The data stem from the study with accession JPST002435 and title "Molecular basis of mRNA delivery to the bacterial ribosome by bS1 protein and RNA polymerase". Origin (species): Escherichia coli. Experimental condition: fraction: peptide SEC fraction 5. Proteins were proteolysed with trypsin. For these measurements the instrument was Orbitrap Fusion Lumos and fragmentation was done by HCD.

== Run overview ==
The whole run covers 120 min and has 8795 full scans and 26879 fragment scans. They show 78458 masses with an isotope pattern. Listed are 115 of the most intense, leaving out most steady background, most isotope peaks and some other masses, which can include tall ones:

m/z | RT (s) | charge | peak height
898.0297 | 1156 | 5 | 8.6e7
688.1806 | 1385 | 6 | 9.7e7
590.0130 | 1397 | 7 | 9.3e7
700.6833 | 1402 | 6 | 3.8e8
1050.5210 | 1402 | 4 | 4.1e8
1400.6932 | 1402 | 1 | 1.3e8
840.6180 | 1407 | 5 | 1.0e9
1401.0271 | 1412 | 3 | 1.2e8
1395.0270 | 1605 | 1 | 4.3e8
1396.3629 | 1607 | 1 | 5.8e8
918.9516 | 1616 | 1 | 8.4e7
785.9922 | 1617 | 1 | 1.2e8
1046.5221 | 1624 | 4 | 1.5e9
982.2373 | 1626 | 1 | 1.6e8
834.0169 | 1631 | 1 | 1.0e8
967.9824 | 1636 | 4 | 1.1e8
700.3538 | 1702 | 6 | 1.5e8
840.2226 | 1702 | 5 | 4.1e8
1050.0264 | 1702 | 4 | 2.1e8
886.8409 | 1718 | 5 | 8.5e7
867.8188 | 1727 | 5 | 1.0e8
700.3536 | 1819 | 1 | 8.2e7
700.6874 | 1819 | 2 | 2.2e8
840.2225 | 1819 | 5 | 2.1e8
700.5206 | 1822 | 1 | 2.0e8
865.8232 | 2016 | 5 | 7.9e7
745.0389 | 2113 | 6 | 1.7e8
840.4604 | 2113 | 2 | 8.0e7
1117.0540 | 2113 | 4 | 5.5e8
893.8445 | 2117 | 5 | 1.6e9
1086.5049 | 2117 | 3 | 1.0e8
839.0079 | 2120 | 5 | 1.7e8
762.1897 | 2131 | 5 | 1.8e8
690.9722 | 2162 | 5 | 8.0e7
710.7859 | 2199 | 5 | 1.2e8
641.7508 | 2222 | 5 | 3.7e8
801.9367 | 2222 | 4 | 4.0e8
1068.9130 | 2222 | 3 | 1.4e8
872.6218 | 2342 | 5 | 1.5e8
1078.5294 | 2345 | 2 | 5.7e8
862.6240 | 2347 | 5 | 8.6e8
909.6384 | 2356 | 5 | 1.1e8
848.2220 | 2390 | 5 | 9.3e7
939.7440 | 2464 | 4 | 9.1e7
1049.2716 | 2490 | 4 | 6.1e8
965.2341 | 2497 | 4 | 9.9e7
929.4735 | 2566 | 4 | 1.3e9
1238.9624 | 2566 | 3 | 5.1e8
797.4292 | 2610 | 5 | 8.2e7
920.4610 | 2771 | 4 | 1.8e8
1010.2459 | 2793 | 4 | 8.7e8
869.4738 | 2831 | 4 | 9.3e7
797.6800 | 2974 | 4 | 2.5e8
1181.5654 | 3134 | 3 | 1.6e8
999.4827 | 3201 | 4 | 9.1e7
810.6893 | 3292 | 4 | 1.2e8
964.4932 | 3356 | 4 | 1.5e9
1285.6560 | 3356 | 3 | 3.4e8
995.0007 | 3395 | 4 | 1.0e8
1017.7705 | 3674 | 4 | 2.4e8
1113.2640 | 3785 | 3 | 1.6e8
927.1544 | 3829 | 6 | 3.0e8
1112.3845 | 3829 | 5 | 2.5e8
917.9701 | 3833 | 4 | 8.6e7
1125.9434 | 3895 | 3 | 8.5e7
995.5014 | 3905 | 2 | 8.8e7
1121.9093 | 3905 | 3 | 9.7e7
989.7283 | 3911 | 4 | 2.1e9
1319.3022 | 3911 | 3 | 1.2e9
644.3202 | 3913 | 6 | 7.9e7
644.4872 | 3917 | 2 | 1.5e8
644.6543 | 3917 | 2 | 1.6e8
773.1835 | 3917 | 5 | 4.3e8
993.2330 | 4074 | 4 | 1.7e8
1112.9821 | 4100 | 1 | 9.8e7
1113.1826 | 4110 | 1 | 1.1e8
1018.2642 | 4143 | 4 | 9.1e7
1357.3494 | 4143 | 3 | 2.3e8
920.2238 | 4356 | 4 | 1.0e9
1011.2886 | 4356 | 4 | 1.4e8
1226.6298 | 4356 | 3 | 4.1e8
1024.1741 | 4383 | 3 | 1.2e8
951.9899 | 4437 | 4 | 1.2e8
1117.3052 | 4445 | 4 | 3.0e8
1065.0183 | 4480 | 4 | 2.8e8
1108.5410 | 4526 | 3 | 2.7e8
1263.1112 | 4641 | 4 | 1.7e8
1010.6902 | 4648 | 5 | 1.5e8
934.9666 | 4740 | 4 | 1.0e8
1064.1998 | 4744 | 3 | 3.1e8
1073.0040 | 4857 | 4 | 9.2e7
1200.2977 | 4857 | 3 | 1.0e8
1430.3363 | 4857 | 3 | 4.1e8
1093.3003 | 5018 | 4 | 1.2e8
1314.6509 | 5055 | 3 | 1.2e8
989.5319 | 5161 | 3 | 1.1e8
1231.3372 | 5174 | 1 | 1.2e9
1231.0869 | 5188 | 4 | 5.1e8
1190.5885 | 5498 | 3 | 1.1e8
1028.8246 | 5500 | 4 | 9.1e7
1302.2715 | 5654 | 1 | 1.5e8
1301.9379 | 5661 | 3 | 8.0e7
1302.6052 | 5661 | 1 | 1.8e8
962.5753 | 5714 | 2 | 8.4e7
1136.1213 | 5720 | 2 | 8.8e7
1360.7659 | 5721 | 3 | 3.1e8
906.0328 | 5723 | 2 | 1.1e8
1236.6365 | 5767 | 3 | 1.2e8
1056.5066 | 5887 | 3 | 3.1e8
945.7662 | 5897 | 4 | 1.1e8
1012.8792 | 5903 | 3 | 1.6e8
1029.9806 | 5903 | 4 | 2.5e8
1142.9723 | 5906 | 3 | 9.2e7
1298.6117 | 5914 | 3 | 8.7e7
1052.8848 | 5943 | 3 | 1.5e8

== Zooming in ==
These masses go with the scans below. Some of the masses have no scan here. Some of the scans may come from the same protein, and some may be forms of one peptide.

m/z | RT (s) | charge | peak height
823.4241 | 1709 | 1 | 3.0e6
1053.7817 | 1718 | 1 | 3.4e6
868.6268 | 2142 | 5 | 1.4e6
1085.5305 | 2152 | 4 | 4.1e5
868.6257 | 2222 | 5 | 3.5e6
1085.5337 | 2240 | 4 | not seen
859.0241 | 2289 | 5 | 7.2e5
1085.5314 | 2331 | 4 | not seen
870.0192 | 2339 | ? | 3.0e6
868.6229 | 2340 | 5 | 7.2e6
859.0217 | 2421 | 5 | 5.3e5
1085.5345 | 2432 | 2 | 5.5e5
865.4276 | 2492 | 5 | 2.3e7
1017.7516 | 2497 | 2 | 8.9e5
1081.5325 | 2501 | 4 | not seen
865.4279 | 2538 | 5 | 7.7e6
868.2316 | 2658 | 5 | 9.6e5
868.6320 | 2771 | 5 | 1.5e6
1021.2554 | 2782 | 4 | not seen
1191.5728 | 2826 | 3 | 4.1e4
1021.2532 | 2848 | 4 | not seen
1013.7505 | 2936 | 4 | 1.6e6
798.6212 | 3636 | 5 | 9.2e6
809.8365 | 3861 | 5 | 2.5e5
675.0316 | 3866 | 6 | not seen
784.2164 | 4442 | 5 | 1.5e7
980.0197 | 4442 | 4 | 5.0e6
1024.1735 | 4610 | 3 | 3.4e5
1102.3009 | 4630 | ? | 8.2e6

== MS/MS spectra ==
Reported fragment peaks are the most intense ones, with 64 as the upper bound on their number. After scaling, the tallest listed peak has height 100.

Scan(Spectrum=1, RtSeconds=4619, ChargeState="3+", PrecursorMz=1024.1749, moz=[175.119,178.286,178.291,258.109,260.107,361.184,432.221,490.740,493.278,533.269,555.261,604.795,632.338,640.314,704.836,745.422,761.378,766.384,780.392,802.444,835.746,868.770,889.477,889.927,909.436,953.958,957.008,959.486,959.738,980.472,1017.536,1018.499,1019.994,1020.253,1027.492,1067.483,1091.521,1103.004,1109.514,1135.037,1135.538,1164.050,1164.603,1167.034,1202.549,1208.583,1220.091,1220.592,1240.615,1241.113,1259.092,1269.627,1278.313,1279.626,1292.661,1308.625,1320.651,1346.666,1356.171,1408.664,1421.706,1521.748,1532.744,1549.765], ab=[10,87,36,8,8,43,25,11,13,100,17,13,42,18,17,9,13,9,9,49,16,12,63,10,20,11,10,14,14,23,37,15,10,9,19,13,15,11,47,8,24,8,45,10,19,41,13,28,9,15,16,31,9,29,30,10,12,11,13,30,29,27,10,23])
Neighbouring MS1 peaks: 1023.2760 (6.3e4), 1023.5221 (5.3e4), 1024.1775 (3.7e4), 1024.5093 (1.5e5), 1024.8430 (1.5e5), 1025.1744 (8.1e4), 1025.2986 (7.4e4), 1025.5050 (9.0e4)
Ion assignments:
- 175.119: y1 +R
- 361.184: y3 +GE
- 432.221: y4 +A
- 533.269: y5 +T
- 632.338: y6 +V
- 745.422: y7 +L
- 802.444: y8 +G
- 889.477: y9 +S
- 1017.536: y10 +Q
- 1164.603: y11 +F
- 1292.661: y12 +Q
- 1421.706: y13 +E
- 1549.765: y14 +Q
- 493.278: b4
- 780.392: b7 +SEA
- 909.436: b8 +E
- 980.472: b9 +A
- 490.740: b9^2
- 1109.514: b10 +E
- 555.261: b10^2
- 1208.583: b11 +V
- 604.795: b11^2
- 1279.626: b12 +A
- 640.314: b12^2
- 1408.664: b13 +E
- 704.836: b13^2
- 1521.748: b14 +I
- 761.378: b14^2
- 889.927: b16^2 +QE
- 953.958: b17^2 +Q
- 1027.492: b18^2 +F
- 1091.521: b19^2 +Q
- 1135.037: b20^2 +S
- 1220.091: b22^2 +GL
- 1269.627: b23^2 +V
- 1532.744: y14-NH3
- 766.384: y14-H2O^2
- 1346.666: b25-H2O^2
- 1018.499: precursor-NH3^3
- 258.109: int QE
- 1220.592: b22^2+i
Candidate: HEIISEAEAEVAEIQEQFQSGLVTAGER (prob. 0.99)

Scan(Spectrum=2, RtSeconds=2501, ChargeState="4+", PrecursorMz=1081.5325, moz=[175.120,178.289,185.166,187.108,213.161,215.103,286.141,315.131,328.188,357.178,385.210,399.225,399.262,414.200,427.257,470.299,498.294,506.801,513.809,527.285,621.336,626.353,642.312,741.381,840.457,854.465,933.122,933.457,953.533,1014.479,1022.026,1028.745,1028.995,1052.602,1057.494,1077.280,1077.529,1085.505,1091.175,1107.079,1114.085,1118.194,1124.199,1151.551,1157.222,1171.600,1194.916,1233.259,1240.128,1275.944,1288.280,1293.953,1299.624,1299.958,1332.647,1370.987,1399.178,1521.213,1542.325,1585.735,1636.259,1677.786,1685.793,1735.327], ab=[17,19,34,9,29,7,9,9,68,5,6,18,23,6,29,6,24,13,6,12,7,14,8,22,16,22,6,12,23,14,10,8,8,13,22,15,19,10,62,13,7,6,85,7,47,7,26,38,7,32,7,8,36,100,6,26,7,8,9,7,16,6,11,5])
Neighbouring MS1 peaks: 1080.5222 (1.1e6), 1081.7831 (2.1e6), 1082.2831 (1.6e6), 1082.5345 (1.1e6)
Ion assignments: no ion series assigned
Candidate: unknown

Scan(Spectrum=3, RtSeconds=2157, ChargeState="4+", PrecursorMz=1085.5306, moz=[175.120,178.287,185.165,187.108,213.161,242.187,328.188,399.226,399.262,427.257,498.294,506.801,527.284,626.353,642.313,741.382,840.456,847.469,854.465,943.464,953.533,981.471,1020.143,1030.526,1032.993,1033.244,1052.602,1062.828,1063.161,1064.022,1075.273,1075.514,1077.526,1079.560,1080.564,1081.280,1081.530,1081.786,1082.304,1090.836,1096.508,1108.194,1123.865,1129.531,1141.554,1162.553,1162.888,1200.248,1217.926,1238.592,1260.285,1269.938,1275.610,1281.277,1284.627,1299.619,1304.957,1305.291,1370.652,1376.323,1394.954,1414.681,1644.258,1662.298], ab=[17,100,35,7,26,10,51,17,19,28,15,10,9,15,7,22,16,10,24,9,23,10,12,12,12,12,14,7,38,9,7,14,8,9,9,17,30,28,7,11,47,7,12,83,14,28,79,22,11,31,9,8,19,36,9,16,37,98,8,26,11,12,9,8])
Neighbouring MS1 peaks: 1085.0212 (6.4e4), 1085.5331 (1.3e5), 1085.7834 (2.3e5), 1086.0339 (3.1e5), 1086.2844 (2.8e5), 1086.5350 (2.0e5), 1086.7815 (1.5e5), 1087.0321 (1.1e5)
Ion assignments:
- 175.120: y1 +R
- 506.801: y8^2
- 840.456: y15^2
- 981.471: y26^3
- 1062.828: y28^3 +ED
- 1644.258: y29^2 +T
- 1096.508: y29^3
- 1129.531: y30^3 +V
- 1162.553: y31^3 +V
- 1200.248: y32^3 +L
- 1238.592: y33^3 +D
- 1281.277: y34^3 +Q
- 1304.957: y35^3 +A
- 1376.323: y37^3 +DV
- 213.161: b2 +LV
- 328.188: b3 +D
- 427.257: b4 +V
- 498.294: b5 +A
- 626.353: b6 +Q
- 741.382: b7 +D
- 854.465: b8 +L
- 953.533: b9 +V
- 1052.602: b10 +V
- 185.165: a2
- 399.262: a4
- 1081.280: precursor-NH3^4
- 399.226: int VIEG
- 1081.530: precursor-NH3^4+i
- 1081.786: precursor-NH3^4+2i
- 1162.888: y31^3+i
- 1305.291: y35^3+i
Candidate: LVDVAQDLVVTEDDC[Carbamidomethyl]GTHE[Methyl]GIM[Oxidation]MTPVIEGGDVKEPLRDR (prob. 0.05) / LVDVAQDLVVTE[Methyl]DDC[Carbamidomethyl]GTHEGIM[Oxidation]MTPVIEGGDVKEPLRDR (prob. 0.05) / LVDVAQDLVVTEDDC[Carbamidomethyl]GTHEGIMM[Oxidation]TPVIE[Methyl]GGDVKEPLRDR (prob. 0.05) / LVDVAQDLVVTEDDC[Carbamidomethyl]GTHEGIM[Oxidation]MTPVIE[Methyl]GGDVKEPLRDR (prob. 0.05) / something else (prob. 0.80)
The peaks do not settle the modification site.

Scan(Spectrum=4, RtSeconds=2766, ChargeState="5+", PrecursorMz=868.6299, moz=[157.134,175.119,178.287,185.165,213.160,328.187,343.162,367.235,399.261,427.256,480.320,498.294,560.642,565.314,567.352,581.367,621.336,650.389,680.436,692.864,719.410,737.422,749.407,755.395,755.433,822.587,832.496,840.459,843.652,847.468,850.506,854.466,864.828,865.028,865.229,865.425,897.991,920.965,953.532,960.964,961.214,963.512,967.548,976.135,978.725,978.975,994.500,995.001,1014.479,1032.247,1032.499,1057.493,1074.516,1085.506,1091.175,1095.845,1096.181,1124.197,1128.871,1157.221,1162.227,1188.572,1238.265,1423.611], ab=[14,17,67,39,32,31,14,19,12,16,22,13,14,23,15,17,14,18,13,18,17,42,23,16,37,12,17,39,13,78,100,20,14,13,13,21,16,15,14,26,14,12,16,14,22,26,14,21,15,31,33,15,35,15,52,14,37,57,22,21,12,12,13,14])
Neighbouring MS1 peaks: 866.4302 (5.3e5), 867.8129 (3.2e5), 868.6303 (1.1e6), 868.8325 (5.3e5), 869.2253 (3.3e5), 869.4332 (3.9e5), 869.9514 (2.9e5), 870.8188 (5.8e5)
Ion assignments:
- 175.119: y1 +R
- 621.336: y11^2
- 840.459: y15^2
- 560.642: y15^3
- 213.160: b2 +LV
- 328.187: b3 +D
- 427.256: b4 +V
- 498.294: b5 +A
- 854.466: b8 +QDL
- 953.532: b9 +V
- 185.165: a2
- 399.261: a4
- 865.028: precursor-H2O^5
- 865.229: precursor-H2O^5+i
- 865.425: precursor-H2O^5+2i
Candidate: LVDVAQDLVVTEDDC[Propionamide]GTHEGIMM[Oxidation]TPVIEGGDVKEPLRDR (prob. 0.20) / LVDVAQDLVVTEDDC[Propionamide]GTHEGIM[Oxidation]MTPVIEGGDVKEPLRDR (prob. 0.15) / something else (prob. 0.65)
The peaks do not settle the modification site.

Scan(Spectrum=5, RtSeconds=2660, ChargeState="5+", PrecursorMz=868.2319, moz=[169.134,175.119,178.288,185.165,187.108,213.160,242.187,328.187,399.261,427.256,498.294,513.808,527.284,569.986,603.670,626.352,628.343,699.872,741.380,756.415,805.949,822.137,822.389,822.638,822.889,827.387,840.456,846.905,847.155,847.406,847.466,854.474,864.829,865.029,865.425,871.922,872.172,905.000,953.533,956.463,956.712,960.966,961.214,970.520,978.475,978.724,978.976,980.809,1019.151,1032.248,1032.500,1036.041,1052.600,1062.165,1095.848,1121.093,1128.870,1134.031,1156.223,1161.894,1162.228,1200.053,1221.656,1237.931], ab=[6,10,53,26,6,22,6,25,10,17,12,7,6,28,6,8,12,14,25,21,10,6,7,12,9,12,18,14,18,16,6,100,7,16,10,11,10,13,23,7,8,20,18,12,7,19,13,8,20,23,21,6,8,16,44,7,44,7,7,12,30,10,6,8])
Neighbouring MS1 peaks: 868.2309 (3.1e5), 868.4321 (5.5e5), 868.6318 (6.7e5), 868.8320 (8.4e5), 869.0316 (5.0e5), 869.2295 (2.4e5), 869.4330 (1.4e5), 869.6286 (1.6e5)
Ion assignments:
- 175.119: y1 +R
- 513.808: y8^2
- 628.343: y11^2 +GGD
- 699.872: y12^2 +E[Methyl]
- 756.415: y13^2 +I
- 805.949: y14^2 +V
- 569.986: y15^3 +P
- 905.000: y16^2 +T
- 603.670: y16^3
- 970.520: y17^2 +M
- 1036.041: y18^2 +M
- 1121.093: y20^2 +GI
- 980.809: y26^3
- 1019.151: y27^3 +D
- 1062.165: y28^3 +E
- 1095.848: y29^3 +T
- 1128.870: y30^3 +V
- 1161.894: y31^3 +V
- 1237.931: y33^3 +DL
- 213.160: b2 +LV
- 328.187: b3 +D
- 427.256: b4 +V
- 498.294: b5 +A
- 626.352: b6 +Q
- 741.380: b7 +D
- 953.533: b9 +LV
- 1052.600: b10 +V
- 1134.031: b21^2
- 185.165: a2
- 399.261: a4
- 864.829: precursor-NH3^5
- 865.029: precursor-NH3^5+i
- 1162.228: y31^3+i
Candidate: LVDVAQDLVVTEDDC[Carbamidomethyl]GTHEGIMMTPVIE[Methyl]GGDVKE[Methyl]PLRDR (prob. 0.40) / LVDVAQDLVVTEDDC[Carbamidomethyl]GTHEGIMMTPVIE[Methyl]GGDVKEPLR[Methyl]DR (prob. 0.20) / LVDVAQDLVVTEDDC[Carbamidomethyl]GTHEGIMMTPVIE[Methyl]GGDVKEPLRD[Methyl]R (prob. 0.15) / LVDVAQDLVVTEDDC[Carbamidomethyl]GTHEGIMMTPVIE[Methyl]GGDVK[Methyl]EPLRDR (prob. 0.10) / something else (prob. 0.15)
The peaks do not settle the modification site.

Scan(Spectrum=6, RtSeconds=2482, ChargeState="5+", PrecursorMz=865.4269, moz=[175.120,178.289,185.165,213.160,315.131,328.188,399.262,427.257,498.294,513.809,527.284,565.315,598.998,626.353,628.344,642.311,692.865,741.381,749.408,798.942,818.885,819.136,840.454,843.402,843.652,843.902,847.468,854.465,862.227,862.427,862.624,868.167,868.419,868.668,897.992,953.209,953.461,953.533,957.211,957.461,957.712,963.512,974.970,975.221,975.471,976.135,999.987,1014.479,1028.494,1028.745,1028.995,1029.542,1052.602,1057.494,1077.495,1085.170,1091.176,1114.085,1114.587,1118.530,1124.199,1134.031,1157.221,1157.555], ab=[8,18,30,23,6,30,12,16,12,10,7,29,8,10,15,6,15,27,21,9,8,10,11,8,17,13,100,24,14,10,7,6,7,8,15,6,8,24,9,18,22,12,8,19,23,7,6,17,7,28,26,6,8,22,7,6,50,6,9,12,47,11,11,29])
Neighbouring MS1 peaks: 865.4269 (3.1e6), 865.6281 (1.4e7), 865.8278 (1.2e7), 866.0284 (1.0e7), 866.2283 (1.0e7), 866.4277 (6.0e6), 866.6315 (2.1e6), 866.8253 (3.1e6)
Ion assignments:
- 175.120: y1 +R
- 513.809: y8^2
- 628.344: y11^2 +GGD
- 692.865: y12^2 +E
- 749.408: y13^2 +I
- 798.942: y14^2 +V
- 847.468: y15^2 +P
- 565.315: y15^3
- 897.992: y16^2 +T
- 598.998: y16^3
- 963.512: y17^2 +M
- 1114.085: y20^2 +GIM
- 976.135: y26^3
- 1014.479: y27^3 +D
- 1057.494: y28^3 +E
- 1091.176: y29^3 +T
- 1124.199: y30^3 +V
- 1157.221: y31^3 +V
- 213.160: b2 +LV
- 328.188: b3 +D
- 427.257: b4 +V
- 498.294: b5 +A
- 626.353: b6 +Q
- 741.381: b7 +D
- 854.465: b8 +L
- 953.533: b9 +V
- 1052.602: b10 +V
- 1077.495: b20^2
- 1134.031: b21^2 +I
- 185.165: a2
- 399.262: a4
- 315.131: int AQD
- 1114.587: y20^2+i
- 1157.555: y31^3+i
Candidate: LVDVAQDLVVTEDDC[Carbamidomethyl]GTHEGIMMTPVIEGGDVKE[Methyl]PLRDR (prob. 0.40) / LVDVAQDLVVTEDDC[Carbamidomethyl]GTHEGIMMTPVIEGGDVKEPLR[Methyl]DR (prob. 0.20) / LVDVAQDLVVTEDDC[Carbamidomethyl]GTHEGIMMTPVIEGGDVKEPLRD[Methyl]R (prob. 0.15) / LVDVAQDLVVTEDDC[Carbamidomethyl]GTHEGIMMTPVIEGGDVK[Methyl]EPLRDR (prob. 0.10) / something else (prob. 0.15)
The peaks do not settle the modification site.

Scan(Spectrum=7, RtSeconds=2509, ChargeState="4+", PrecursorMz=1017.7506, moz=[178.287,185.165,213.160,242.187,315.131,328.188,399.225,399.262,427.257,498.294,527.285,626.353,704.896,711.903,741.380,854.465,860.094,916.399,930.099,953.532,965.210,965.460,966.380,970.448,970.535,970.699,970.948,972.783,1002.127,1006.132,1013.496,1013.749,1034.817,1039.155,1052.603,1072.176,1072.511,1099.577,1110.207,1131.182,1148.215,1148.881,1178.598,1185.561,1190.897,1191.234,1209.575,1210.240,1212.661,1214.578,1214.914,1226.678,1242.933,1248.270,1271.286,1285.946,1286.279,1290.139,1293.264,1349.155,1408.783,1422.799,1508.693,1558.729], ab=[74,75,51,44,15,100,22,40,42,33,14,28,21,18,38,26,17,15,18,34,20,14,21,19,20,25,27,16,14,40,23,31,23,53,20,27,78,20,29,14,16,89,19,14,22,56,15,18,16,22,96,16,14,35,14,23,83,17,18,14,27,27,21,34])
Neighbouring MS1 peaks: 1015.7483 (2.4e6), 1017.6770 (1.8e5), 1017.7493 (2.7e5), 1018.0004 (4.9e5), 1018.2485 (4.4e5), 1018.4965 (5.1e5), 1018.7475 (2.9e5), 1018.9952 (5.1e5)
Ion assignments:
- 970.535: y9
- 1099.577: y10 +E
- 1212.661: y11 +I
- 1408.783: y13 +PV
- 704.896: y13^2
- 1508.693: y27^2
- 1006.132: y27^3
- 1039.155: y28^3 +V
- 1072.176: y29^3 +V
- 1148.215: y31^3 +DL
- 1190.897: y32^3 +Q
- 1214.578: y33^3 +A
- 1285.946: y35^3 +DV
- 213.160: b2 +LV
- 328.188: b3 +D
- 427.257: b4 +V
- 498.294: b5 +A
- 626.353: b6 +Q
- 741.380: b7 +D
- 854.465: b8 +L
- 953.532: b9 +V
- 1052.603: b10 +V
- 1185.561: b33^3
- 185.165: a2
- 399.262: a4
- 1013.496: precursor-NH3^4
- 315.131: int AQD
- 399.225: int VIEG
- 1013.749: precursor-NH3^4+i
- 1072.511: y29^3+i
- 1191.234: y32^3+i
- 1286.279: y35^3+i
Candidate: LVDVAQDLVVTEDDC[Carbamidomethyl]GTHE[Methyl]GIM[Oxidation]MTPVIEGGDVKEPLR (prob. 0.10) / LVDVAQDLVVTE[Methyl]DDC[Carbamidomethyl]GTHEGIM[Oxidation]MTPVIEGGDVKEPLR (prob. 0.10) / LVDVAQDLVVTEDDC[Carbamidomethyl]GTHE[Methyl]GIMM[Oxidation]TPVIEGGDVKEPLR (prob. 0.10) / something else (prob. 0.70)
The peaks do not settle the modification site.

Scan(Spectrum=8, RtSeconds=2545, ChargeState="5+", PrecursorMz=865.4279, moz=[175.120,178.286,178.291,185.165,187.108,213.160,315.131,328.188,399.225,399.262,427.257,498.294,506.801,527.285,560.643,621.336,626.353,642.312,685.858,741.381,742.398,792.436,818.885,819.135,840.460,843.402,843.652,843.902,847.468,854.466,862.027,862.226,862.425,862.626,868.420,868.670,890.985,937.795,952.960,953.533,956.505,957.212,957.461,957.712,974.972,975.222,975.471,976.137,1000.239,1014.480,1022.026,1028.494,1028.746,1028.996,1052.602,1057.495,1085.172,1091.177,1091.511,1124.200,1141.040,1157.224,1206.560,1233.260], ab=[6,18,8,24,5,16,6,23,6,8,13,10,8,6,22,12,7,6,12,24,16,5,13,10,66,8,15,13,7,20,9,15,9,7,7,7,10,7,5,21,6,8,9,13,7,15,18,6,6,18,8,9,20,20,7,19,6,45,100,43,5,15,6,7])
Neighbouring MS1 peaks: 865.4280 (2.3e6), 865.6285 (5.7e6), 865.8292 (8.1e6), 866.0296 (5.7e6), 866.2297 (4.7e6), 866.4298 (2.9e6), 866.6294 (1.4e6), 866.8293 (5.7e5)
Ion assignments:
- 175.120: y1 +R
- 506.801: y8^2
- 621.336: y11^2 +GGD
- 685.858: y12^2 +E
- 742.398: y13^2 +I
- 840.460: y15^2 +PV
- 560.643: y15^3
- 890.985: y16^2 +T
- 956.505: y17^2 +M
- 1022.026: y18^2 +M
- 1057.495: y28^3
- 1091.177: y29^3 +T
- 1124.200: y30^3 +V
- 1157.224: y31^3 +V
- 1233.260: y33^3 +DL
- 213.160: b2 +LV
- 328.188: b3 +D
- 427.257: b4 +V
- 498.294: b5 +A
- 626.353: b6 +Q
- 741.381: b7 +D
- 854.466: b8 +L
- 953.533: b9 +V
- 1052.602: b10 +V
- 1141.040: b21^2
- 1206.560: b22^2 +M
- 185.165: a2
- 399.262: a4
- 862.027: precursor-NH3^5
- 315.131: int AQD
- 399.225: int VIEG
- 862.226: precursor-NH3^5+i
- 862.425: precursor-NH3^5+2i
- 862.626: precursor-NH3^5+3i
- 1091.511: y29^3+i
Candidate: LVDVAQDLVVTE[Methyl]DDC[Carbamidomethyl]GTHEGIMMTPVIEGGDVKEPLRDR (prob. 0.30) / LVDVAQDLVVTEDDC[Carbamidomethyl]GTHE[Methyl]GIMMTPVIEGGDVKEPLRDR (prob. 0.25) / LVDVAQDLVVTED[Methyl]DC[Carbamidomethyl]GTHEGIMMTPVIEGGDVKEPLRDR (prob. 0.15) / LVDVAQDLVVTEDD[Methyl]C[Carbamidomethyl]GTHEGIMMTPVIEGGDVKEPLRDR (prob. 0.15) / something else (prob. 0.15)
The peaks do not settle the modification site.

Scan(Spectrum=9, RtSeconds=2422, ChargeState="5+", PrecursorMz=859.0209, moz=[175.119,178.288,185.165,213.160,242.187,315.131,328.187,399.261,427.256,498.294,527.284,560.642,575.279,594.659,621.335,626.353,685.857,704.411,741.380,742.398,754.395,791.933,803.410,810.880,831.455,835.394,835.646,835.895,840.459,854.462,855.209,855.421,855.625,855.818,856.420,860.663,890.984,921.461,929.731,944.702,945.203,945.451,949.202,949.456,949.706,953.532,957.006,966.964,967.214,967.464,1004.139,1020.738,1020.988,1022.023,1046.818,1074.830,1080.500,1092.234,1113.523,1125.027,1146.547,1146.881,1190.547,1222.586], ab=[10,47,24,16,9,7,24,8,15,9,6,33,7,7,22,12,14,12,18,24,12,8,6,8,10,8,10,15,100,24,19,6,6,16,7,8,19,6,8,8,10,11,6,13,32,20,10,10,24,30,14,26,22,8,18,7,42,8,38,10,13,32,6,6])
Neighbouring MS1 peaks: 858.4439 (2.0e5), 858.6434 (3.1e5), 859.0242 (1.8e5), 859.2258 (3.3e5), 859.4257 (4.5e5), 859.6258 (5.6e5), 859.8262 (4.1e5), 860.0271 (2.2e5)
Ion assignments:
- 175.119: y1 +R
- 621.335: y11^2
- 685.857: y12^2 +E
- 742.398: y13^2 +I
- 791.933: y14^2 +V
- 840.459: y15^2 +P
- 560.642: y15^3
- 890.984: y16^2 +T
- 1022.023: y18^2 +MM
- 1046.818: y28^3
- 1080.500: y29^3 +T
- 1113.523: y30^3 +V
- 1146.547: y31^3 +V
- 1222.586: y33^3 +DL
- 213.160: b2 +LV
- 328.187: b3 +D
- 427.256: b4 +V
- 498.294: b5 +A
- 626.353: b6 +Q
- 741.380: b7 +D
- 854.462: b8 +L
- 953.532: b9 +V
- 1125.027: b21^2
- 1190.547: b22^2 +M
- 831.455: y15-H2O^2
- 185.165: a2
- 399.261: a4
- 855.421: precursor-H2O^5
- 315.131: int AQD
- 855.625: precursor-H2O^5+i
- 855.818: precursor-H2O^5+2i
- 1146.881: y31^3+i
Candidate: LVDVAQDLVVTEDDC[Carbamidomethyl]GT[Dehydrated]HEGIMMTPVIEGGDVKEPLRDR (prob. 0.05) / LVDVAQDLVVT[Dehydrated]EDDC[Carbamidomethyl]GTHEGIMMTPVIEGGDVKEPLRDR (prob. 0.05) / LVDVAQDLVVTED[Dehydrated]DC[Carbamidomethyl]GTHEGIMMTPVIEGGDVKEPLRDR (prob. 0.05) / LVDVAQDLVVTEDD[Dehydrated]C[Carbamidomethyl]GTHEGIMMTPVIEGGDVKEPLRDR (prob. 0.05) / something else (prob. 0.80)
The peaks do not settle the modification site.

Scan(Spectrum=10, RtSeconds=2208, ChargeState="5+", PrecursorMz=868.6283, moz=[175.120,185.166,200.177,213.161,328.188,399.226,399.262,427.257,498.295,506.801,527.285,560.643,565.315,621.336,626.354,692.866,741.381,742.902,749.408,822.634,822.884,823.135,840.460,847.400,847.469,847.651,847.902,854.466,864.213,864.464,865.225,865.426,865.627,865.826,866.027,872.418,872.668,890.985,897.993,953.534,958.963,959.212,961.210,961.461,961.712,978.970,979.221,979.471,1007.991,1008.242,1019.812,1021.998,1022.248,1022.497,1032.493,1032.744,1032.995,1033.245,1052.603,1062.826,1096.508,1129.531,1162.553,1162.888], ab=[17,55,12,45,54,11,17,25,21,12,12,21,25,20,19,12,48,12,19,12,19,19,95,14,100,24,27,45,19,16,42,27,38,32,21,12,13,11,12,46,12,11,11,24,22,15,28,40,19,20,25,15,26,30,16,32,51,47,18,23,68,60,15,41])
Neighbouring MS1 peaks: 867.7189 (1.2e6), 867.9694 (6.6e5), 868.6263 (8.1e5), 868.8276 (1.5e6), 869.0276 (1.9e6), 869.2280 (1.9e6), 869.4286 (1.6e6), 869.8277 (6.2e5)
Ion assignments:
- 175.120: y1 +R
- 506.801: y8^2
- 621.336: y11^2 +GGD
- 692.866: y12^2 +E[Methyl]
- 749.408: y13^2 +I
- 847.469: y15^2 +PV
- 565.315: y15^3
- 897.993: y16^2 +T
- 1019.812: y27^3
- 1062.826: y28^3 +E
- 1096.508: y29^3 +T
- 1129.531: y30^3 +V
- 1162.553: y31^3 +V
- 213.161: b2 +LV
- 328.188: b3 +D
- 427.257: b4 +V
- 498.295: b5 +A
- 626.354: b6 +Q
- 741.381: b7 +D
- 854.466: b8 +L
- 953.534: b9 +V
- 1052.603: b10 +V
- 185.166: a2
- 399.262: a4
- 865.225: precursor-NH3^5
- 865.426: precursor-NH3^5+i
- 865.627: precursor-NH3^5+2i
- 865.826: precursor-NH3^5+3i
- 1162.888: y31^3+i
Candidate: LVDVAQDLVVTEDDC[Carbamidomethyl]GTHEGIMM[Oxidation]TPVIE[Methyl]GGDVKEPLRDR (prob. 0.20) / LVDVAQDLVVTEDDC[Carbamidomethyl]GTHEGIM[Oxidation]MTPVIE[Methyl]GGDVKEPLRDR (prob. 0.15) / something else (prob. 0.65)
The peaks do not settle the modification site.

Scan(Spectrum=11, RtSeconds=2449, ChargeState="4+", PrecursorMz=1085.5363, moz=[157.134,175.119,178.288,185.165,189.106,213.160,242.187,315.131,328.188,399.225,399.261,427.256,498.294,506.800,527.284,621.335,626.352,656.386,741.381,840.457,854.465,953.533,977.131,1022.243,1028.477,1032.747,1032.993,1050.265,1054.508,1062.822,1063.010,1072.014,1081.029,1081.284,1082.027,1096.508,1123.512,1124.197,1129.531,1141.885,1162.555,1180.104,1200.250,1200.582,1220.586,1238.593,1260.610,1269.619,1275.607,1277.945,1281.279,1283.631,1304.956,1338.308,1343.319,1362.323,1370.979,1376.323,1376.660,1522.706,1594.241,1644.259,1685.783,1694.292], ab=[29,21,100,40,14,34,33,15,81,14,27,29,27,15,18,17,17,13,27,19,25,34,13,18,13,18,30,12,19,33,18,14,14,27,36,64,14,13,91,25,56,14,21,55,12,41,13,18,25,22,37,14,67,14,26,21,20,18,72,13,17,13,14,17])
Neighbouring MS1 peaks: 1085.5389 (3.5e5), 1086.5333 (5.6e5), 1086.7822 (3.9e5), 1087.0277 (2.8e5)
Ion assignments:
- 175.119: y1 +R
- 656.386: y5
- 506.800: y8^2 +VKE
- 621.335: y11^2 +GGD
- 840.457: y15^2
- 1062.822: y28^3
- 1644.259: y29^2 +T
- 1096.508: y29^3
- 1129.531: y30^3 +V
- 1162.555: y31^3 +V
- 1200.250: y32^3 +L
- 1238.593: y33^3 +D
- 1281.279: y34^3 +Q
- 1304.956: y35^3 +A
- 1376.323: y37^3 +DV
- 213.160: b2 +LV
- 328.188: b3 +D
- 427.256: b4 +V
- 498.294: b5 +A
- 626.352: b6 +Q
- 741.381: b7 +D
- 854.465: b8 +L
- 953.533: b9 +V
- 185.165: a2
- 399.261: a4
- 1081.029: precursor-H2O^4
- 1081.284: precursor-NH3^4
- 315.131: int AQD
- 399.225: int VIEG
- 1200.582: y32^3+i
- 1376.660: y37^3+i
Candidate: LVDVAQDLVVTE[Methyl]DDC[Carbamidomethyl]GTHEGIMM[Oxidation]TPVIEGGDVKEPLRDR (prob. 0.10) / LVDVAQDLVVTE[Methyl]DDC[Carbamidomethyl]GTHEGIM[Oxidation]MTPVIEGGDVKEPLRDR (prob. 0.10) / LVDVAQDLVVTEDDC[Carbamidomethyl]GTHE[Methyl]GIM[Oxidation]MTPVIEGGDVKEPLRDR (prob. 0.10) / something else (prob. 0.70)
The peaks do not settle the modification site.

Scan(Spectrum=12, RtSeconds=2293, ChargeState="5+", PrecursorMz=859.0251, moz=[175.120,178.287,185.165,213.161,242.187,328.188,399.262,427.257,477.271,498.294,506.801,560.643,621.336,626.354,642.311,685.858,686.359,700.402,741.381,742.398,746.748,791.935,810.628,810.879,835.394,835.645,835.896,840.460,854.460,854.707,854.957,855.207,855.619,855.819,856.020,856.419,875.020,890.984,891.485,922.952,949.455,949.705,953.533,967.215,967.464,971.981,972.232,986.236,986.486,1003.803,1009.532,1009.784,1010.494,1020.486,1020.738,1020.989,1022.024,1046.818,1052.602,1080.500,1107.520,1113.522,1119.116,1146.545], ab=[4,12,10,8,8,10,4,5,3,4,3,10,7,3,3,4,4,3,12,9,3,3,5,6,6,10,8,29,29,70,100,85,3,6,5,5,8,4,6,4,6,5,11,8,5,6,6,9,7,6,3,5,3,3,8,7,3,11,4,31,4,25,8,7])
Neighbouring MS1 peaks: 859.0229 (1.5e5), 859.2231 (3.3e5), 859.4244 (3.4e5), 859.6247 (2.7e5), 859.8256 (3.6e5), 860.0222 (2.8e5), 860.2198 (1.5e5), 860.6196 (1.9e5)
Ion assignments: no ion series assigned
Candidate: no reliable match

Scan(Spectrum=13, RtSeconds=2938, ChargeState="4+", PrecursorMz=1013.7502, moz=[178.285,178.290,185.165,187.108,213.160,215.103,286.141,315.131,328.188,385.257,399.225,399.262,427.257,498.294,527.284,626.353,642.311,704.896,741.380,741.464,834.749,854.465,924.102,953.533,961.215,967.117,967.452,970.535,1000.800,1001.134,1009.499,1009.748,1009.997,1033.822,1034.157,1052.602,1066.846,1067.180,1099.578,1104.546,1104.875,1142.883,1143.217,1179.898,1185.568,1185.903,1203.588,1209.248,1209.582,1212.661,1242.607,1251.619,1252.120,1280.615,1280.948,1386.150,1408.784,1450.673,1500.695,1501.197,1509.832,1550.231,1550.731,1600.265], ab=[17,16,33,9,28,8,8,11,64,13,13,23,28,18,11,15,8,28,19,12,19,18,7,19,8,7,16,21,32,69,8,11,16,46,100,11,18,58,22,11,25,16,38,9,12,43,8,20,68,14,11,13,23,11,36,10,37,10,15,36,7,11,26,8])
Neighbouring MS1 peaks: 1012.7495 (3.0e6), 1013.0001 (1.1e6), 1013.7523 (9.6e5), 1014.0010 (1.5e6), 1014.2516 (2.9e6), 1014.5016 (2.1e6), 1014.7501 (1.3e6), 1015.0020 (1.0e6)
Ion assignments: no ion series assigned
Candidate: none found

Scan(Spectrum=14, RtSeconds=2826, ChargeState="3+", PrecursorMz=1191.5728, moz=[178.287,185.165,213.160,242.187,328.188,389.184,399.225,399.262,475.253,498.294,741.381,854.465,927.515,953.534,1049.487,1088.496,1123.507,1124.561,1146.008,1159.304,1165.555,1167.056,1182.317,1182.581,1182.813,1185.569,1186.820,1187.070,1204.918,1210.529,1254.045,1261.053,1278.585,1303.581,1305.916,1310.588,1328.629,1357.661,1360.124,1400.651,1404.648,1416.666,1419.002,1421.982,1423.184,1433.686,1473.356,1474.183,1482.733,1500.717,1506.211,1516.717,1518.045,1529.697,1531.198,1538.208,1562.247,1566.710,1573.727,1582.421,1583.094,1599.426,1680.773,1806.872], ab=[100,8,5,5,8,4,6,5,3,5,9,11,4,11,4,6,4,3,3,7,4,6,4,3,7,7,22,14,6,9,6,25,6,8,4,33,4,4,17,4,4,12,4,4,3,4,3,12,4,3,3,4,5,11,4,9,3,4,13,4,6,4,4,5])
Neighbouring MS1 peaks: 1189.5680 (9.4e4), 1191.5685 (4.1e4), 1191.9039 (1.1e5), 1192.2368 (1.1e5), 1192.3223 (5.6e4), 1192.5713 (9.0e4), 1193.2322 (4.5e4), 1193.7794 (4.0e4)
Ion assignments: no ion series assigned
Candidate: no peptide assigned

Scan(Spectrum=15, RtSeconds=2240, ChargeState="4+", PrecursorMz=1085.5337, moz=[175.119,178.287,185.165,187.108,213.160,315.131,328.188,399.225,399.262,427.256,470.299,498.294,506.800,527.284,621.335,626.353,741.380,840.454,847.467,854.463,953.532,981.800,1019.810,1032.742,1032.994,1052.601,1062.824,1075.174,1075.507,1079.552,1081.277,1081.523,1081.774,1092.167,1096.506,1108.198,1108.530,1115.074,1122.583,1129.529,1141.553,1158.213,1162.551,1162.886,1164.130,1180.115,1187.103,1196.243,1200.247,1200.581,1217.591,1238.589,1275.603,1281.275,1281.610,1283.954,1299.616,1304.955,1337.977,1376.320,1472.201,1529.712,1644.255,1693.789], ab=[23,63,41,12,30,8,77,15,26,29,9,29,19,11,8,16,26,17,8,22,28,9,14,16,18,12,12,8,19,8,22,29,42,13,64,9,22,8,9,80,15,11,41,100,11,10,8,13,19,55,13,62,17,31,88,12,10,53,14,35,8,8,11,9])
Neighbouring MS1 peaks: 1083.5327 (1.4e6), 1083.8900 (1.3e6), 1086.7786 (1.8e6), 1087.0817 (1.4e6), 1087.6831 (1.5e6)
Ion assignments:
- 175.119: y1 +R
- 506.800: y8^2
- 621.335: y11^2 +GGD
- 840.454: y15^2
- 1115.074: y20^2
- 1019.810: y27^3
- 1062.824: y28^3 +E
- 1644.255: y29^2 +T
- 1096.506: y29^3
- 1693.789: y30^2 +V
- 1129.529: y30^3
- 1162.551: y31^3 +V
- 1200.247: y32^3 +L
- 1238.589: y33^3 +D
- 1281.275: y34^3 +Q
- 1304.955: y35^3 +A
- 1337.977: y36^3 +V
- 1376.320: y37^3 +D
- 213.160: b2 +LV
- 328.188: b3 +D
- 427.256: b4 +V
- 498.294: b5 +A
- 626.353: b6 +Q
- 741.380: b7 +D
- 854.463: b8 +L
- 953.532: b9 +V
- 1052.601: b10 +V
- 185.165: a2
- 399.262: a4
- 470.299: a5
- 1081.277: precursor-NH3^4
- 315.131: int AQD
- 399.225: int VIEG
- 1081.523: precursor-NH3^4+i
- 1081.774: precursor-NH3^4+2i
- 1162.886: y31^3+i
- 1200.581: y32^3+i
- 1281.610: y34^3+i
Candidate: LVDVAQDLVVTEDDC[Propionamide]GTHEGIMM[Oxidation]TPVIEGGDVKEPLRDR (prob. 0.20) / LVDVAQDLVVTEDDC[Propionamide]GTHEGIM[Oxidation]MTPVIEGGDVKEPLRDR (prob. 0.15) / something else (prob. 0.65)
The peaks do not settle the modification site.

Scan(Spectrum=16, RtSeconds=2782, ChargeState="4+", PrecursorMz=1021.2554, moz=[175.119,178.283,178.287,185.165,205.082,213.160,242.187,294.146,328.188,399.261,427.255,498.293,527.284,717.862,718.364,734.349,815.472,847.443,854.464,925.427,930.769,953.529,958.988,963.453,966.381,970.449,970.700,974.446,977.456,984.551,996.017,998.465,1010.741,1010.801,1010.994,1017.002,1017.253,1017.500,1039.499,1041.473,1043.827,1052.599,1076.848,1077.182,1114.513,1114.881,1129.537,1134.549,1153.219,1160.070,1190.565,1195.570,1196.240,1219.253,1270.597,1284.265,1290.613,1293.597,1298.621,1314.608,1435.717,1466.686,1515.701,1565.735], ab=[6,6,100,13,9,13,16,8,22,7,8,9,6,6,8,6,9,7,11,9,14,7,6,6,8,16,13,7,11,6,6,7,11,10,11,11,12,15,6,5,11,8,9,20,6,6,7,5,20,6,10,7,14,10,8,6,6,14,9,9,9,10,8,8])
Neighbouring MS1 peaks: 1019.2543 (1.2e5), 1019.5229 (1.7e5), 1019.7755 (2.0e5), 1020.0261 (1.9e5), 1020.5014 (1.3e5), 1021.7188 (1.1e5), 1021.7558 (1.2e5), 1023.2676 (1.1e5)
Ion assignments: no ion series assigned
Candidate: not identified

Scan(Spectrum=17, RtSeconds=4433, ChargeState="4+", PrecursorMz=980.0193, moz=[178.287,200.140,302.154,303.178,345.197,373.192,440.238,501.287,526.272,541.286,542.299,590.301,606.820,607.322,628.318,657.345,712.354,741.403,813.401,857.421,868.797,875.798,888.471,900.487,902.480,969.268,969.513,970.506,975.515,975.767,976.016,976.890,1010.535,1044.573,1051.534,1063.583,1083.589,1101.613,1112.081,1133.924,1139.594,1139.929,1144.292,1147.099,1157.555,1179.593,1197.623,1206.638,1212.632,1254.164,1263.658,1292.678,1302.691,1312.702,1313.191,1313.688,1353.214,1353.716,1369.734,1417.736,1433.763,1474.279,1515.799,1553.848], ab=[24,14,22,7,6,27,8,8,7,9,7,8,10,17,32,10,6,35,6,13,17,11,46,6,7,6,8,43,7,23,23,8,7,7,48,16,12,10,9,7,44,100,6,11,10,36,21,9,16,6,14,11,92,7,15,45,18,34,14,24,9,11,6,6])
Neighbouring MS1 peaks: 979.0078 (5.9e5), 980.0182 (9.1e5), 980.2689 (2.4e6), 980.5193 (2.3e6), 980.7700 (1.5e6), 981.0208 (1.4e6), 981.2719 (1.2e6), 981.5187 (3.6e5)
Ion assignments:
- 303.178: y3 +GAR
- 440.238: y4 +H
- 541.286: y5 +T
- 628.318: y6 +S
- 741.403: y7 +I
- 888.471: y8 +F
- 1051.534: y9 +Y
- 526.272: y9^2
- 1179.593: y10 +Q
- 590.301: y10^2
- 1292.678: y11 +L
- 1147.099: y20^2
- 1197.623: y21^2 +T
- 1254.164: y22^2 +I
- 1302.691: y23^2 +P
- 868.797: y23^3
- 1353.214: y24^2 +T
- 902.480: y24^3
- 1417.736: y25^2 +E
- 1474.279: y26^2 +I
- 1139.594: y31^3
- 302.154: b3 +GLM
- 373.192: b4 +A
- 501.287: b5 +K
- 857.421: b9
- 970.506: b10 +I
- 1083.589: b11 +I
- 542.299: b11^2
- 1212.632: b12 +E
- 606.820: b12^2
- 1313.688: b13 +T
- 657.345: b13^2
- 1206.638: b23^2
- 1263.658: b24^2 +N
- 1313.191: b25^2 +V
- 875.798: b25^3
- 1369.734: b26^2 +L
- 1433.763: b27^2 +Q
- 1010.535: b28^3 +Y
- 345.197: a4
- 975.515: precursor-H2O^4
- 975.767: precursor-NH3^4
- 200.140: int AK
- 976.016: precursor-NH3^4+i
- 1139.929: y31^3+i
- 1353.716: y24^2+i
Candidate: GLMAKPDGSIIETPITANFREGLNVLQYFISTHGAR (prob. 0.99)

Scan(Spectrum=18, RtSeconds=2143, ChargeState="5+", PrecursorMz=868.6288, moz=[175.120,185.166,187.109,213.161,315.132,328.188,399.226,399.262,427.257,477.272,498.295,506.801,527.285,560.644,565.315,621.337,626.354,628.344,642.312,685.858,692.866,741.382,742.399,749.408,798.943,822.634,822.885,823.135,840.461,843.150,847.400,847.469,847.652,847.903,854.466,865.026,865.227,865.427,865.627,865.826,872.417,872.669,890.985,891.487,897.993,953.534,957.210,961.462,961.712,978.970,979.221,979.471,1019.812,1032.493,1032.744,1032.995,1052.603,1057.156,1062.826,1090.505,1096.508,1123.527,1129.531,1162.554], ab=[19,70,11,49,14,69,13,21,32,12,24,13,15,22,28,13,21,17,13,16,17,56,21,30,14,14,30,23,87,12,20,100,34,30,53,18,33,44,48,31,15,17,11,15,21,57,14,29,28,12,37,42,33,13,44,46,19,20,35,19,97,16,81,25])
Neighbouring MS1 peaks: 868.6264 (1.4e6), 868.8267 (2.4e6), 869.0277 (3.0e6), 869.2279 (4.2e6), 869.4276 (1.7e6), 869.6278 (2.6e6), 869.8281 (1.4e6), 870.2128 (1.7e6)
Ion assignments: no ion series assigned
Candidate: none found

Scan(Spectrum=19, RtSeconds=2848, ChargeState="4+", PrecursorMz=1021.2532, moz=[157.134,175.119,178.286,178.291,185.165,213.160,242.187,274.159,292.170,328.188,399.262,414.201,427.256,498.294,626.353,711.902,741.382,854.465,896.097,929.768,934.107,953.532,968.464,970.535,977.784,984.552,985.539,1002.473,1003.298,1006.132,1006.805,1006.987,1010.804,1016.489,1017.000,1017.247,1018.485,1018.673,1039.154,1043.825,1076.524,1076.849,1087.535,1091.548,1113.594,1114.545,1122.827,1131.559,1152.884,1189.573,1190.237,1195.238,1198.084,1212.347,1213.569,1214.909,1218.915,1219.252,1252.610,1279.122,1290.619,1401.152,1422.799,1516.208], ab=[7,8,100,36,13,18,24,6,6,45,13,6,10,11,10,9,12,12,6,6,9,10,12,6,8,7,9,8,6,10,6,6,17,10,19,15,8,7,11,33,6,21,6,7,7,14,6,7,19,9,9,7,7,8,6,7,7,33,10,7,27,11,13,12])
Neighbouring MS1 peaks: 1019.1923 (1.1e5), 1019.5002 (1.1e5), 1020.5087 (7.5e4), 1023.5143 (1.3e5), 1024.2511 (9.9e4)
Ion assignments: no ion series assigned
Candidate: none found

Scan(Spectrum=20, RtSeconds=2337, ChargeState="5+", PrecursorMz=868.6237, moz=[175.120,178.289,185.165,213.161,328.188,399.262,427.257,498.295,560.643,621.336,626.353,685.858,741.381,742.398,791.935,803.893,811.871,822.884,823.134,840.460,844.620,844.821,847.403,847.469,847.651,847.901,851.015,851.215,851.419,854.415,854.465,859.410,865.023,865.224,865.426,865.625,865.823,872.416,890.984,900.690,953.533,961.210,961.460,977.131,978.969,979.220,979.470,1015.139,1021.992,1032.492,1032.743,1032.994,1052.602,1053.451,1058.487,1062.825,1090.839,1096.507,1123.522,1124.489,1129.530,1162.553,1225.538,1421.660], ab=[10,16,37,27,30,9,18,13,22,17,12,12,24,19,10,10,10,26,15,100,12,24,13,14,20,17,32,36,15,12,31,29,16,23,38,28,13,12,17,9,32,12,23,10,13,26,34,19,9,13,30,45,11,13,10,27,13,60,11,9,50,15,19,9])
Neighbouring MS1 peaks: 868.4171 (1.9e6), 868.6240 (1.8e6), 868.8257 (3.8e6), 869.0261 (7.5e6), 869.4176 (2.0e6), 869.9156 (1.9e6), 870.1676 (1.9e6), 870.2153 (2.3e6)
Ion assignments:
- 175.120: y1 +R
- 621.336: y11^2
- 685.858: y12^2 +E
- 742.398: y13^2 +I
- 791.935: y14^2 +V
- 840.460: y15^2 +P
- 560.643: y15^3
- 890.984: y16^2 +T
- 1015.139: y27^3
- 1062.825: y28^3 +E[Methyl]
- 1096.507: y29^3 +T
- 1129.530: y30^3 +V
- 1162.553: y31^3 +V
- 213.161: b2 +LV
- 328.188: b3 +D
- 427.257: b4 +V
- 498.295: b5 +A
- 626.353: b6 +Q
- 741.381: b7 +D
- 854.465: b8 +L
- 953.533: b9 +V
- 1052.602: b10 +V
- 185.165: a2
- 399.262: a4
- 865.023: precursor-H2O^5
- 865.224: precursor-NH3^5
- 865.426: precursor-NH3^5+i
- 865.625: precursor-NH3^5+2i
- 865.823: precursor-NH3^5+3i
Candidate: LVDVAQDLVVTE[Methyl]DDC[Carbamidomethyl]GTHEGIMM[Oxidation]TPVIEGGDVKEPLRDR (prob. 0.10) / LVDVAQDLVVTEDDC[Carbamidomethyl]GTHE[Methyl]GIMM[Oxidation]TPVIEGGDVKEPLRDR (prob. 0.10) / LVDVAQDLVVTE[Methyl]DDC[Carbamidomethyl]GTHEGIM[Oxidation]MTPVIEGGDVKEPLRDR (prob. 0.10) / something else (prob. 0.70)
The peaks do not settle the modification site.

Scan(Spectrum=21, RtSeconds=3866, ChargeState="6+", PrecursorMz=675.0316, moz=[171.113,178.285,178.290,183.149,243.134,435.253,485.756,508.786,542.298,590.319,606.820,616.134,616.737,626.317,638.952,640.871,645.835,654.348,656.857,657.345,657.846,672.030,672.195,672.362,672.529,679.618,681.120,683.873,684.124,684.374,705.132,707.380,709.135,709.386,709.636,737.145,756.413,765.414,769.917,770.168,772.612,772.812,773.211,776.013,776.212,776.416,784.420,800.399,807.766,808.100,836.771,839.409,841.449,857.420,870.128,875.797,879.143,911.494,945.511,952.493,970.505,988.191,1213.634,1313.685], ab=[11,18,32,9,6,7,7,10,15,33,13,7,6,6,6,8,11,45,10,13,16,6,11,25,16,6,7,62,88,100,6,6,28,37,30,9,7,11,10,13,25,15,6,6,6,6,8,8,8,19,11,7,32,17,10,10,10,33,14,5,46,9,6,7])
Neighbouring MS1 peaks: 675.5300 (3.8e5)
Relative to scan 17, this peptide measures about 128.10 Da heavier. Shared peaks include scan 17's b9, b10, b11^2, b12^2, b13, b13^2 and b25^3. Moved by the same mass, divided by the ion's charge: scan 17's y6 to 756.413 (y7 here), y9^2 to 590.319 (y10^2 here), y10^2 to 654.348 (y11^2 here), y23^3 to 911.494 (y24^3 here).
Ion assignments:
- 756.413: y7
- 435.253: y8^2 +I
- 508.786: y9^2 +F
- 590.319: y10^2 +Y
- 654.348: y11^2 +Q
- 807.766: y21^3
- 841.449: y22^3 +T
- 879.143: y23^3 +I
- 911.494: y24^3 +P
- 988.191: y26^3 +ET
- 171.113: b2 +GL
- 857.420: b9
- 970.505: b10 +I
- 485.756: b10^2
- 542.298: b11^2 +I
- 606.820: b12^2 +E
- 1313.685: b13 +T
- 657.345: b13^2
- 875.797: b25^3
- 645.835: y11-NH3^2
- 839.409: b9-H2O
- 952.493: b10-H2O
- 672.030: precursor-H2O^6
- 672.195: precursor-NH3^6
- 657.846: b13^2+i
- 672.362: precursor-NH3^6+i
- 672.529: precursor-NH3^6+2i
- 808.100: y21^3+i
Candidate: GLMAKPDGSIIETPITANFREGLNVLQYFISTHGARK (prob. 0.90)

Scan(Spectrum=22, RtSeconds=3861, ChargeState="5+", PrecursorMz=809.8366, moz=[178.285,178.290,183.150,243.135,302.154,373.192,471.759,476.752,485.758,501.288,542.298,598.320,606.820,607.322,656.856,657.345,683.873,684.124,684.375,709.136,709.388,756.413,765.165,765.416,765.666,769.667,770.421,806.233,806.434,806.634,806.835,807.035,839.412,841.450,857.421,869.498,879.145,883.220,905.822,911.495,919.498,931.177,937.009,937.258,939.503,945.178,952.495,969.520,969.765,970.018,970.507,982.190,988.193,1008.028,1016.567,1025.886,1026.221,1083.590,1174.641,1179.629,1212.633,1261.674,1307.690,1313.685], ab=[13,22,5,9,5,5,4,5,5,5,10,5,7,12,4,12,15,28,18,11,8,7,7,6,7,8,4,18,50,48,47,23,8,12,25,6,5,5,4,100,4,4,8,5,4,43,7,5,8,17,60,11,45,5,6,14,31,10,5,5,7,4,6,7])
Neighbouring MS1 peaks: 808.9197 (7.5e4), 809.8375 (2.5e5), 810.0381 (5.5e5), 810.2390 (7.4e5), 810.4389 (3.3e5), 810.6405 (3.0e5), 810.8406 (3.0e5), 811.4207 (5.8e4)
Same neutral mass as scan 21, at another charge and at about the same time. The peaks in common include scan 21's b12^2, b13, b13^2, y7, y22^3, y23^3, y24^3 and y26^3.
Ion assignments:
- 756.413: y7
- 869.498: y8 +I
- 1016.567: y9 +F
- 1179.629: y10 +Y
- 1307.690: y11 +Q
- 1261.674: y22^2
- 841.450: y22^3
- 879.145: y23^3 +I
- 911.495: y24^3 +P
- 945.178: y25^3 +T
- 988.193: y26^3 +E
- 1025.886: y27^3 +I
- 302.154: b3 +GLM
- 373.192: b4 +A
- 501.288: b5 +K
- 857.421: b9
- 970.507: b10 +I
- 485.758: b10^2
- 1083.590: b11 +I
- 542.298: b11^2
- 1212.633: b12 +E
- 606.820: b12^2
- 1313.685: b13 +T
- 657.345: b13^2
- 839.412: b9-H2O
- 952.495: b10-H2O
- 476.752: b10-H2O^2
- 806.233: precursor-H2O^5
- 806.434: precursor-NH3^5
- 243.135: int IE
- 806.634: precursor-NH3^5+i
- 806.835: precursor-NH3^5+2i
- 807.035: precursor-NH3^5+3i
- 1026.221: y27^3+i
Candidate: GLMAKPDGSIIETPITANFREGLNVLQYFISTHGARK (prob. 0.90)

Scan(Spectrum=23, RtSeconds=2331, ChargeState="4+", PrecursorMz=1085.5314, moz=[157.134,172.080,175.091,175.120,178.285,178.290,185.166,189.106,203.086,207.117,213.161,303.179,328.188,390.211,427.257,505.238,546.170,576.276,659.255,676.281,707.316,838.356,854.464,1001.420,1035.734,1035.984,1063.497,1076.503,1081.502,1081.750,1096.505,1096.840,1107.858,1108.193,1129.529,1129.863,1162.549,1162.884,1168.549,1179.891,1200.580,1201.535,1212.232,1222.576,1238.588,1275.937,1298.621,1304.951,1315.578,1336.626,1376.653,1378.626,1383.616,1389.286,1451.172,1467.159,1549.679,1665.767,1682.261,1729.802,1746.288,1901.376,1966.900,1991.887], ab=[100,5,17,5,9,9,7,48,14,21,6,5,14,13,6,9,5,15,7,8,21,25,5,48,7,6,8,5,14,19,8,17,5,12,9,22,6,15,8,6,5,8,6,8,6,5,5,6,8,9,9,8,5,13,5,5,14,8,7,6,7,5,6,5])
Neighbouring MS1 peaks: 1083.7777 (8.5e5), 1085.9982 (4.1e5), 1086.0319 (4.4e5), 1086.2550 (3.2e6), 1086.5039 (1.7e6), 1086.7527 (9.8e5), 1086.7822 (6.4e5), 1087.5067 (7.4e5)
Ion assignments: no ion series assigned
Candidate: no reliable match

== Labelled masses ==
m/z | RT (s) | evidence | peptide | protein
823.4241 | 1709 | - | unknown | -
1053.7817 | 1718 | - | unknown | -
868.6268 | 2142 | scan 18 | unknown | -
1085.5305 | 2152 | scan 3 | LVDVAQDLVVTEDDC[Carbamidomethyl]GTHE[Methyl]GIM[Oxidation]MTPVIEGGDVKEPLRDR (only a guess) | rpoC, if the peptide is right
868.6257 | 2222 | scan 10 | LVDVAQDLVVTEDDC[Carbamidomethyl]GTHEGIMM[Oxidation]TPVIE[Methyl]GGDVKEPLRDR (only a guess) | rpoC, if the peptide is right
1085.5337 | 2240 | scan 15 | LVDVAQDLVVTEDDC[Propionamide]GTHEGIMM[Oxidation]TPVIEGGDVKEPLRDR (only a guess) | rpoC, if the peptide is right
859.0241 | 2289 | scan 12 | unknown | -
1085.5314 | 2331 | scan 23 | unknown | -
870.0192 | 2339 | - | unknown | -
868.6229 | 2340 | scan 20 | LVDVAQDLVVTE[Methyl]DDC[Carbamidomethyl]GTHEGIMM[Oxidation]TPVIEGGDVKEPLRDR (only a guess) | rpoC, if the peptide is right
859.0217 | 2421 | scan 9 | LVDVAQDLVVTEDDC[Carbamidomethyl]GT[Dehydrated]HEGIMMTPVIEGGDVKEPLRDR (only a guess) | rpoC, if the peptide is right
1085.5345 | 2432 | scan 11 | LVDVAQDLVVTE[Methyl]DDC[Carbamidomethyl]GTHEGIMM[Oxidation]TPVIEGGDVKEPLRDR (only a guess) | rpoC, if the peptide is right
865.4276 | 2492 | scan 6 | LVDVAQDLVVTEDDC[Carbamidomethyl]GTHEGIMMTPVIEGGDVKE[Methyl]PLRDR (site uncertain) | rpoC
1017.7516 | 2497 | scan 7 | LVDVAQDLVVTEDDC[Carbamidomethyl]GTHE[Methyl]GIM[Oxidation]MTPVIEGGDVKEPLR (only a guess) | rpoC, if the peptide is right
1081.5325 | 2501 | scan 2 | unknown | -
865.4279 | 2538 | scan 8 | LVDVAQDLVVTE[Methyl]DDC[Carbamidomethyl]GTHEGIMMTPVIEGGDVKEPLRDR (site uncertain) | rpoC
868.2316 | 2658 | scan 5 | LVDVAQDLVVTEDDC[Carbamidomethyl]GTHEGIMMTPVIE[Methyl]GGDVKE[Methyl]PLRDR (site uncertain) | rpoC
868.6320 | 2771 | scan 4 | LVDVAQDLVVTEDDC[Propionamide]GTHEGIMM[Oxidation]TPVIEGGDVKEPLRDR (only a guess) | rpoC, if the peptide is right
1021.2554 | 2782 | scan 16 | unknown | -
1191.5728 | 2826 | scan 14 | unknown | -
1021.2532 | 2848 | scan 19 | unknown | -
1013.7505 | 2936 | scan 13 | unknown | -
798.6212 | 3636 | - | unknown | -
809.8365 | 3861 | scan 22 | GLMAKPDGSIIETPITANFREGLNVLQYFISTHGARK | rpoC
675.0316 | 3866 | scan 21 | GLMAKPDGSIIETPITANFREGLNVLQYFISTHGARK | rpoC
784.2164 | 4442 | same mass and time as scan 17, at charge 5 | GLMAKPDGSIIETPITANFREGLNVLQYFISTHGAR | rpoC
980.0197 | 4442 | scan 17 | GLMAKPDGSIIETPITANFREGLNVLQYFISTHGAR | rpoC
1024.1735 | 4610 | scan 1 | HEIISEAEAEVAEIQEQFQSGLVTAGER | rpoC
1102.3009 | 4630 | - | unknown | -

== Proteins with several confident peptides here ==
- Scans 1, 5, 6, 8, 17, 21 and 22: 4 peptides of DNA-directed RNA polymerase subunit beta' (rpoC, P0A8T8). These scans cover residues 651-678, 745-781 and 800-838 of its 1407 residues. Scans 3, 4, 7, 9, 10, 11, 15 and 20 may belong here too.